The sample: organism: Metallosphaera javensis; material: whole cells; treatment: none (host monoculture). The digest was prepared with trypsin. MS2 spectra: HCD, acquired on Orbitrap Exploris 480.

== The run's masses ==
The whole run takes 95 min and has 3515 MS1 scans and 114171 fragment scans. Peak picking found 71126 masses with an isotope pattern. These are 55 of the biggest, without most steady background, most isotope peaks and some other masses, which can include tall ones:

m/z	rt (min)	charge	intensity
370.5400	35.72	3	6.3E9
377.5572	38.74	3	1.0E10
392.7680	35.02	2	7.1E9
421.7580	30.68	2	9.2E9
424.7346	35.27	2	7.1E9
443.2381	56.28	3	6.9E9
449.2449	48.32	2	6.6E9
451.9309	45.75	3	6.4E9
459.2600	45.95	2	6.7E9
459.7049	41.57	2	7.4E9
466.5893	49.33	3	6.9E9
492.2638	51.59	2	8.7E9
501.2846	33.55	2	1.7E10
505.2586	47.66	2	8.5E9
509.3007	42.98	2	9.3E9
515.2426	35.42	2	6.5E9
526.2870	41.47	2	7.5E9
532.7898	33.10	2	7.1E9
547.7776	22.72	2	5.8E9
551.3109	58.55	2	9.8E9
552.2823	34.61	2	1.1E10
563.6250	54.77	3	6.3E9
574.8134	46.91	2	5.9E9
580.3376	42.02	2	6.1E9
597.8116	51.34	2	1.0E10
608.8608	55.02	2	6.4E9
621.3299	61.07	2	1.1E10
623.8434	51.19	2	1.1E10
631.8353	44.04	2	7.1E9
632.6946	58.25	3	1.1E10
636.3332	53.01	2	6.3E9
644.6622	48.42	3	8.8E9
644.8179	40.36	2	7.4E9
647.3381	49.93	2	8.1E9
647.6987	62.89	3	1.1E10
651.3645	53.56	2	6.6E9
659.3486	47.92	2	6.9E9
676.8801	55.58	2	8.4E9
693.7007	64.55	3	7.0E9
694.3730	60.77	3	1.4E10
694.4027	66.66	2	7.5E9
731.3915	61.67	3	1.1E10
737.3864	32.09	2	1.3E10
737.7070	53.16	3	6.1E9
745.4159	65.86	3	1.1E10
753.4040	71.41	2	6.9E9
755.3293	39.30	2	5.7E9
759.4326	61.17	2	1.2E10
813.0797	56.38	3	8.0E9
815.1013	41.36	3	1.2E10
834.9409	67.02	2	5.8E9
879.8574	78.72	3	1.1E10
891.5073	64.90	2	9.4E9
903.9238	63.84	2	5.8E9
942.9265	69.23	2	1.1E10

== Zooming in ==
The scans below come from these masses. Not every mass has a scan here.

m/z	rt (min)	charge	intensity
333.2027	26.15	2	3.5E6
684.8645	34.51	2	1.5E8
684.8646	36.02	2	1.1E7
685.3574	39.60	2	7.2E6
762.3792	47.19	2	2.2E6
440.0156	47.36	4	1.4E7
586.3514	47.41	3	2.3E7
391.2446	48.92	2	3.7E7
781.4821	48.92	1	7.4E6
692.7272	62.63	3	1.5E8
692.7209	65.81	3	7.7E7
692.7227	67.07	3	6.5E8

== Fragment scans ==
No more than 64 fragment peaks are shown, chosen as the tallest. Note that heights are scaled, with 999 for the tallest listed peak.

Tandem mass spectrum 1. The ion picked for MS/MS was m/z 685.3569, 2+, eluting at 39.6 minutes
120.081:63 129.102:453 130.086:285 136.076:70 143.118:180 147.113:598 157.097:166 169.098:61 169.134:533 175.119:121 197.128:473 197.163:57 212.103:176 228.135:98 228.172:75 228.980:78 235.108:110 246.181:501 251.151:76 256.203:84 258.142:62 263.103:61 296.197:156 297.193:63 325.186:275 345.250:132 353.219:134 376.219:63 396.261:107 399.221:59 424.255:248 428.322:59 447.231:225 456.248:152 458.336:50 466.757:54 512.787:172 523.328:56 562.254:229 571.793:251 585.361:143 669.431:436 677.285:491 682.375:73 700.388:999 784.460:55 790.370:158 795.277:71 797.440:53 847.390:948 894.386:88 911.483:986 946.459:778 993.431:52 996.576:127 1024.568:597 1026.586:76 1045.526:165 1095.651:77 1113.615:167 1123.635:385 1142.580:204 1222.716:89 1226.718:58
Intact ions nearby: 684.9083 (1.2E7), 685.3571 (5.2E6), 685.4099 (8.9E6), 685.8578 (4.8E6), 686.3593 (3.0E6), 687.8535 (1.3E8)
Annotation:
- 129.102: a2+
- 157.097: b2+
- 175.119: y1+
- 228.135: b3+
- 296.197: int PVV
- 297.193: a4+
- 325.186: b4+
- 353.219: int PVVG
- 396.261: a5+
- 424.255: b5+
- 447.231: y5+
- 523.328: b6+
- 562.254: y6+
- 571.793: y12++
- 677.285: y7+
- 790.370: y8+
- 847.390: y9+
- 946.459: y10+
- 1045.526: y11+
- 1142.580: y12+
First choice: VGAPVVGIN[Deamidated]DSGGAR
Reliability: 99%

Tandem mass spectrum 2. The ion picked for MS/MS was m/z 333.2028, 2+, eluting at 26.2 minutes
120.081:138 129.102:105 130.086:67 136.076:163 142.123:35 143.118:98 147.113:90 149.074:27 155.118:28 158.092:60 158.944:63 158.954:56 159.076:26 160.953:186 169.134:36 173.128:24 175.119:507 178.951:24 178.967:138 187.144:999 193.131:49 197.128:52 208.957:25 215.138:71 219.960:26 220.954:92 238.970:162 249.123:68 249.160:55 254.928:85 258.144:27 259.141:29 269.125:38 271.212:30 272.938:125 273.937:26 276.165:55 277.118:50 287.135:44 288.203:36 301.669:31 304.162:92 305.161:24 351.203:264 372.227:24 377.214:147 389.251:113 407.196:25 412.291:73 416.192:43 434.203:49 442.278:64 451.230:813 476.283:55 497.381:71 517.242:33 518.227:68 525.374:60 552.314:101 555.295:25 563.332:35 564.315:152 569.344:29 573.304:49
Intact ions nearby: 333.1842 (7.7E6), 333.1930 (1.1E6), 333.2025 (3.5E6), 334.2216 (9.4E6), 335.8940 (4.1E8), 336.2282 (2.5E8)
Annotation: none made
First choice: no confident match

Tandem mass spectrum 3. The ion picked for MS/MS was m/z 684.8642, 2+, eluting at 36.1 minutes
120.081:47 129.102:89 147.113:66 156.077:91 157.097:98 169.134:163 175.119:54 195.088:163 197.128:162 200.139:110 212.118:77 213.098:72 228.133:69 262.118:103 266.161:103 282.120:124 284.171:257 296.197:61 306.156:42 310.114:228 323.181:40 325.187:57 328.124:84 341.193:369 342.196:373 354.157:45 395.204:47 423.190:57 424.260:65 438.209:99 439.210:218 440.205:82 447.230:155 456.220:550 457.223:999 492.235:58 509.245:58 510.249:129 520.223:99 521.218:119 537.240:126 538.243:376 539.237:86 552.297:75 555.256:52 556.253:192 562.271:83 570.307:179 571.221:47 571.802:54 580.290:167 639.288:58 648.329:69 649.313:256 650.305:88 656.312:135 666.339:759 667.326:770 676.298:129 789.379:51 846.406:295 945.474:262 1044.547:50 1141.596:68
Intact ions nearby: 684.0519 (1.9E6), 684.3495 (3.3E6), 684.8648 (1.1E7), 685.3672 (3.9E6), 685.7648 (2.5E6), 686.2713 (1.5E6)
Against scan 1, this peptide measures about 0.99 Da lighter. The peaks in common include that scan's b2+, b3+, b4+, b5+, y1+ and y5+. Moved by the same mass: that scan's y7+ to 676.298, y8+ to 789.379, y9+ to 846.406, y10+ to 945.474, y11+ to 1044.547.
Annotation:
- 129.102: a2+
- 157.097: b2+
- 175.119: y1+
- 200.139: a3+
- 228.133: b3+
- 325.187: b4+
- 424.260: b5+
- 447.230: y5+
- 676.298: y7+
- 789.379: y8+
- 846.406: y9+
- 945.474: y10+
- 1044.547: y11+
- 1141.596: y12+
First choice: VGAPVVGINDSGGAR
Reliability: 99%

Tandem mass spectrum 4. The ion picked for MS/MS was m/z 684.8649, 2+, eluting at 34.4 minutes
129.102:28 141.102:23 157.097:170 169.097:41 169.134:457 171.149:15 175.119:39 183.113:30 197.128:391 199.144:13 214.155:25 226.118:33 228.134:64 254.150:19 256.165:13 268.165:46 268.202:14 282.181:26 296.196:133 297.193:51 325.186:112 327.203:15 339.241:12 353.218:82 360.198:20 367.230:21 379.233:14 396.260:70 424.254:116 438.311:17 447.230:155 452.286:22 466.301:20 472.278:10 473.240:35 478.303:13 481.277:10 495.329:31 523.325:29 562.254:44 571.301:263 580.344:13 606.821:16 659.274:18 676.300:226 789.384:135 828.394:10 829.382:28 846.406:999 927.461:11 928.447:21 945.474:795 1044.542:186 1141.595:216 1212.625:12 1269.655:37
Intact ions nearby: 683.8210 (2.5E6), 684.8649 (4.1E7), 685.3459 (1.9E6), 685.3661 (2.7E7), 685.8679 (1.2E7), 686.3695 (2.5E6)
Same precursor as scan 3, but 2 min earlier. Shared peaks include that scan's y1+, y5+, y7+, y8+, y9+, y10+, y11+ and y12+.
Annotation:
- 129.102: a2+
- 141.102: int AP-CO
- 157.097: b2+
- 169.097: int AP
- 169.134: int PV-CO
- 171.149: int VV-CO
- 175.119: y1+
- 197.128: int PV
- 199.144: int VV
- 226.118: int GAP
- 228.134: b3+
- 256.165: int VVG
- 268.165: int APV
- 296.196: int PVV
- 297.193: a4+
- 325.186: b4+
- 353.218: int PVVG
- 360.198: y4+
- 396.260: a5+
- 424.254: b5+
- 447.230: y5+
- 466.301: int PVVGI
- 473.240: y10++
- 495.329: a6+
- 523.325: b6+
- 562.254: y6+
- 571.301: y12++
- 580.344: b7+
- 606.821: y13++
- 659.274: y7-NH3+
- 676.300: y7+
- 789.384: y8+
- 828.394: y9-H2O+
- 829.382: y9-NH3+
- 846.406: y9+
- 927.461: y10-H2O+
- 928.447: y10-NH3+
- 945.474: y10+
- 1044.542: y11+
- 1141.595: y12+
- 1212.625: y13+
- 1269.655: y14+
First choice: VGAPVVGINDSGGAR
Reliability: 99%

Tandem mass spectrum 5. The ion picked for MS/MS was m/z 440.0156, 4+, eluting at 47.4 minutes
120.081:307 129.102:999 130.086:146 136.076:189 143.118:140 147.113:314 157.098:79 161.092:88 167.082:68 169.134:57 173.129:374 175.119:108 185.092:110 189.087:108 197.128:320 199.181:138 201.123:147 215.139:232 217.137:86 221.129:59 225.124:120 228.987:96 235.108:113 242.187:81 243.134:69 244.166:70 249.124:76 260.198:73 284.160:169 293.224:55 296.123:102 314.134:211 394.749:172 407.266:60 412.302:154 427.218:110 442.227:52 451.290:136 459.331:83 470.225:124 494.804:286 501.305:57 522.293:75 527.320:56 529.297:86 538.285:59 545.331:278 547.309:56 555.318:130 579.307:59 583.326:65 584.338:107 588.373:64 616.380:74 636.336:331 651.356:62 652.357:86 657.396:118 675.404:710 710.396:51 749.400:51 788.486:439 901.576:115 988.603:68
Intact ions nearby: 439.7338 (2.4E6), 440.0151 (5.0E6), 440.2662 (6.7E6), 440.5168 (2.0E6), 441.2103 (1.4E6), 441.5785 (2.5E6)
Annotation:
- 129.102: y1-H2O+
- 130.086: y1-NH3+
- 147.113: y1+
- 242.187: b2+
- 260.198: y2+
- 296.123: int PSE-H2O
- 314.134: int PSE
- 394.749: y7++
- 427.218: int PSEL
- 442.227: int KPSE
- 451.290: y8++
- 459.331: y4+
- 494.804: y9++
- 527.320: a5+
- 538.285: b5-NH3+
- 545.331: y10++
- 555.318: b5+
- 588.373: y5+
- 657.396: y6-H2O+
- 675.404: y6+
- 788.486: y7+
- 901.576: y8+
- 988.603: y9+
First choice: LKPSELTSLISEK[Methyl]GLK
Reliability: 85%
Other possibilities: none of these 15%

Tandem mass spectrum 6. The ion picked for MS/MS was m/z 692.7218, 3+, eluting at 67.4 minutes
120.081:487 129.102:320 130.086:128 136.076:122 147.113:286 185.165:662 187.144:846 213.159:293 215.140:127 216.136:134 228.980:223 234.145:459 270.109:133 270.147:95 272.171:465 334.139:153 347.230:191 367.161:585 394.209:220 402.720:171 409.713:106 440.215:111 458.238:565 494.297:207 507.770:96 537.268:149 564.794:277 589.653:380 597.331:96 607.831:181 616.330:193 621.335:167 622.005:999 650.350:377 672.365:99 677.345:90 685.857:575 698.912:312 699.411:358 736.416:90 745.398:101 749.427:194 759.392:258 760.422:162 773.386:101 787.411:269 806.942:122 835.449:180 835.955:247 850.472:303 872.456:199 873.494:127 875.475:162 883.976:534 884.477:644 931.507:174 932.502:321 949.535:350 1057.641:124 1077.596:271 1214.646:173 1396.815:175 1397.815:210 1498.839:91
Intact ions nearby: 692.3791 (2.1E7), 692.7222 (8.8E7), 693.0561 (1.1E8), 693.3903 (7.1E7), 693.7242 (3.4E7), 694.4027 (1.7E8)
Annotation:
- 120.081: imm F
- 129.102: y1-H2O+
- 130.086: y1-NH3+
- 147.113: y1+
- 185.165: a2+
- 213.159: b2+
- 216.136: y2-H2O+
- 234.145: y2+
- 270.109: int PGN[Deamidated]
- 347.230: y3+
- 367.161: int PPGN[Deamidated]
- 440.215: int PGN[Deamidated]GI
- 494.297: y4+
- 537.268: int PPGN[Deamidated]GI
- 589.653: y16+++
- 607.831: y10++
- 622.005: y17+++
- 736.416: y6+
- 749.427: b8+
- 806.942: y14++
- 835.449: y15++
- 835.955: y15++ M+1
- 850.472: y7+
- 883.976: y16++
- 884.477: y16++ M+1
- 932.502: y17++
- 949.535: y8+
- 1077.596: y9+
- 1214.646: y10+
First choice: IVPPGN[Deamidated]GIIHQVNLEFLSK
Reliability: 90%

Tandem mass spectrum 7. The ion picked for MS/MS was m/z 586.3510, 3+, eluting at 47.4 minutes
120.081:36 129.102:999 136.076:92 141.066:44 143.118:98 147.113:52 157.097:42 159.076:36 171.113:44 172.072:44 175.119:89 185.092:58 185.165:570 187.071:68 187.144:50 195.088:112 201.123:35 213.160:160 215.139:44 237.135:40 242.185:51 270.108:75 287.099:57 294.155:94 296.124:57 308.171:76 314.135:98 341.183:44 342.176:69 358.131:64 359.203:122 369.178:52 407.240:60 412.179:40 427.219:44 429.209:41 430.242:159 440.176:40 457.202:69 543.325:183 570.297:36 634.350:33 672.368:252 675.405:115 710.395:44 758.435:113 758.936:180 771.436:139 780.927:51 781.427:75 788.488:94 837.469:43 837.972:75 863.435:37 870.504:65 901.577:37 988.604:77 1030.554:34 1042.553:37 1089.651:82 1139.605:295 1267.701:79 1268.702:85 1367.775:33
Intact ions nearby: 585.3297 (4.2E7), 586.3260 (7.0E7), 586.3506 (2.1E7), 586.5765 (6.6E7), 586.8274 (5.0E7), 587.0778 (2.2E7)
Annotation:
- 129.102: y1-H2O+
- 147.113: y1+
- 242.185: b2+
- 675.405: y6+
- 758.435: y14++
- 758.936: y14++ M+1
- 788.488: y7+
- 901.577: y8+
- 988.604: y9+
- 1089.651: y10+
First choice: LKPSELTSLISEK[Methyl]GLK
Reliability: 30%
Other possibilities: LKPSELTSLISE[Methyl]KGLK 10%; none of these 60%

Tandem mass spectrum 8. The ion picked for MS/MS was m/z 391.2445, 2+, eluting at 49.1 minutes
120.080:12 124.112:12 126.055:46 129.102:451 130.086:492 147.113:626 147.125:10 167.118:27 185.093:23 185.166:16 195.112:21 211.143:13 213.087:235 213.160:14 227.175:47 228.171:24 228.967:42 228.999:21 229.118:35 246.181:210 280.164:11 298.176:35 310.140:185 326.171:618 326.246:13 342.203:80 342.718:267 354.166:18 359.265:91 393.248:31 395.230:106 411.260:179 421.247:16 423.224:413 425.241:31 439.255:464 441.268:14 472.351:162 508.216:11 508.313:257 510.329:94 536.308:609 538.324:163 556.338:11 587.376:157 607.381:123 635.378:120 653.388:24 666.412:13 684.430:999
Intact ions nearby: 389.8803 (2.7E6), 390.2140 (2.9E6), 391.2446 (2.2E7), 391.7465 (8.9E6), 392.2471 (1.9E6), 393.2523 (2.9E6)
Annotation:
- 129.102: y1-H2O+
- 130.086: y1-NH3+
- 147.113: y1+
- 167.118: a2+
- 185.093: int PD-CO
- 185.166: int LV-CO
- 195.112: b2+
- 213.087: int PD
- 213.160: int LV
- 227.175: int LL
- 228.171: y2-H2O+
- 229.118: int DL
- 246.181: y2+
- 310.140: b3+
- 326.171: int PDL
- 326.246: int LLV
- 342.203: int DLL
- 342.718: y6++
- 359.265: y3+
- 395.230: a4+
- 423.224: b4+
- 439.255: int PDLL
- 441.268: int DLLV
- 472.351: y4+
- 508.313: a5+
- 536.308: b5+
- 538.324: int PDLLV
- 587.376: y5+
- 607.381: a6+
- 635.378: b6+
- 666.412: y6-H2O+
- 684.430: y6+
First choice: PPDLLVK
Reliability: 99%

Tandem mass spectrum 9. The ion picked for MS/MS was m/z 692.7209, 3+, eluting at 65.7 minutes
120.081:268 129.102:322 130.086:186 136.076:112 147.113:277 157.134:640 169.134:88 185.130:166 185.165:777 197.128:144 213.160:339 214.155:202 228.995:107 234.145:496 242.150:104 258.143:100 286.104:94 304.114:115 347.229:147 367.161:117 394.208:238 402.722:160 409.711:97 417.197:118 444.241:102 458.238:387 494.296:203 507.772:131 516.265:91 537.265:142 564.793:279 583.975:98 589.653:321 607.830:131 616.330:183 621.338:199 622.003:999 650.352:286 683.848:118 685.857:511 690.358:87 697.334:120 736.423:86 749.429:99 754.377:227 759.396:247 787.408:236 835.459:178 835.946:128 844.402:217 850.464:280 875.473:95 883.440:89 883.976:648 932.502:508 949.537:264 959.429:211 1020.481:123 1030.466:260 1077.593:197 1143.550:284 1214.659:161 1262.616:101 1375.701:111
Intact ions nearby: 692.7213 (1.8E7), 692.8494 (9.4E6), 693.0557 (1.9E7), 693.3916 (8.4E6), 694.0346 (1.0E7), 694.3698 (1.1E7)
Same precursor as scan 6, but 2 min earlier. Recurring here: scan 6's y9+, y10+, y10++, y15++, y16++, y16+++, y17++ and y17+++.
Annotation:
- 120.081: imm F
- 129.102: y1-H2O+
- 130.086: y1-NH3+
- 147.113: y1+
- 185.165: a2+
- 213.160: b2+
- 234.145: y2+
- 347.229: y3+
- 367.161: int PPGN[Deamidated]
- 494.296: y4+
- 537.265: int PPGN[Deamidated]GI
- 589.653: y16+++
- 607.830: y10++
- 622.003: y17+++
- 736.423: y6+
- 749.429: b8+
- 835.459: y15++
- 850.464: y7+
- 875.473: y16-NH3++
- 883.976: y16++
- 932.502: y17++
- 949.537: y8+
- 1077.593: y9+
- 1214.659: y10+
First choice: IVPPGN[Deamidated]GIIHQVNLEFLSK
Reliability: 95%

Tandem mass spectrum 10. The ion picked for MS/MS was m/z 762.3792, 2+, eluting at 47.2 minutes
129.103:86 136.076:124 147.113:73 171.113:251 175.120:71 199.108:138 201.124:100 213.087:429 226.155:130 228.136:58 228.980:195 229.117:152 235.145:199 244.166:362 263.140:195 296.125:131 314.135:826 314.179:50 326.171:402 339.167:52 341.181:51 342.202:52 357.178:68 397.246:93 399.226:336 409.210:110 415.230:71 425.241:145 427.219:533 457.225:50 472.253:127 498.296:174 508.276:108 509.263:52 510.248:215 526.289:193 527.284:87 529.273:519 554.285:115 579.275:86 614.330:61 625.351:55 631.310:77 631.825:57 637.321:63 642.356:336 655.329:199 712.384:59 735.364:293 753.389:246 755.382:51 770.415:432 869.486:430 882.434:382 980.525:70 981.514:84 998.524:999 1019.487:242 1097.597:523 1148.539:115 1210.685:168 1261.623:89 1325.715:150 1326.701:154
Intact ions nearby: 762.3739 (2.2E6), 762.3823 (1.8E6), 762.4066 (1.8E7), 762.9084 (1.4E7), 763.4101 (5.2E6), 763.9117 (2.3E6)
Annotation:
- 136.076: imm Y
- 175.120: y1+
- 235.145: a2+
- 263.140: b2+
- 510.248: y9++
- 579.275: y5+
- 631.310: y11++
- 735.364: y7+
- 882.434: y8+
- 1019.487: y9+
- 1148.539: y10+
- 1261.623: y11+
First choice: YVLEHFGVSESTR
Reliability: 99%

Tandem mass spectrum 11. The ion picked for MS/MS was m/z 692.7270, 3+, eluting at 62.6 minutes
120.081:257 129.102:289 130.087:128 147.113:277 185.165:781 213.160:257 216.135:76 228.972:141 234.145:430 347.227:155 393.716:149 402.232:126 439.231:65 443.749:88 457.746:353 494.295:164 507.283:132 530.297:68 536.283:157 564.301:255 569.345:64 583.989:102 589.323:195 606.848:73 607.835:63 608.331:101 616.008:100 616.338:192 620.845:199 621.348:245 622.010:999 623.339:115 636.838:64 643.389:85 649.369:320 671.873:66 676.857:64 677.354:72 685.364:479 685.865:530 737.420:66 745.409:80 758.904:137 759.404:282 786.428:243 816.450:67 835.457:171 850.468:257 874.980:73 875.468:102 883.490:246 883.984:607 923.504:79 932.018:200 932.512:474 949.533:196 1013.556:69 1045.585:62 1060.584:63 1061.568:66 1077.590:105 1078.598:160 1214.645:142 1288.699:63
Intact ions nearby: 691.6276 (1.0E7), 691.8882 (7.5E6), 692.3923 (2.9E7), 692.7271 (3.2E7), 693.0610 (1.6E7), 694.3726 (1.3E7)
Annotation:
- 120.081: imm F
- 129.102: y1-H2O+
- 130.087: y1-NH3+
- 147.113: y1+
- 185.165: a2+
- 213.160: b2+
- 216.135: y2-H2O+
- 234.145: y2+
- 347.227: y3+
- 439.231: int PGNGI
- 494.295: y4+
- 530.297: y9-H2O++
- 536.283: int PPGNGI
- 589.323: y16+++
- 607.835: y10++
- 608.331: y10++ M+1
- 623.339: y5+
- 850.468: y7+
- 874.980: y16-NH3++
- 883.490: y16++
- 883.984: y16++ M+1
- 923.504: y17-NH3++
- 932.018: y17++
- 932.512: y8-NH3+
- 949.533: y8+
- 1060.584: y9-NH3+
- 1077.590: y9+
- 1078.598: y9+ M+1
- 1214.645: y10+
First choice: IVPPGNGIIHQVNLEFLSK picked at isotope +1
Reliability: 85%
Other possibilities: IVPPGN[Deamidated]GIIHQVNLEFLSK 10%

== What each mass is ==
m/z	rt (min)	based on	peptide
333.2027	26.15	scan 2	unlabelled
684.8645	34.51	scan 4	VGAPVVGINDSGGAR
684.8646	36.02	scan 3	VGAPVVGINDSGGAR
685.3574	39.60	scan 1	VGAPVVGIN[Deamidated]DSGGAR
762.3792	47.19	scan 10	YVLEHFGVSESTR
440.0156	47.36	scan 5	LKPSELTSLISEK[Methyl]GLK
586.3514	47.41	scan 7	LKPSELTSLISEK[Methyl]GLK (only a guess)
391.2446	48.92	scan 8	PPDLLVK
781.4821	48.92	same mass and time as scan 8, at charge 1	PPDLLVK
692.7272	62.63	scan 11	IVPPGNGIIHQVNLEFLSK picked at isotope +1
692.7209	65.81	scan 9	IVPPGN[Deamidated]GIIHQVNLEFLSK
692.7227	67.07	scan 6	IVPPGN[Deamidated]GIIHQVNLEFLSK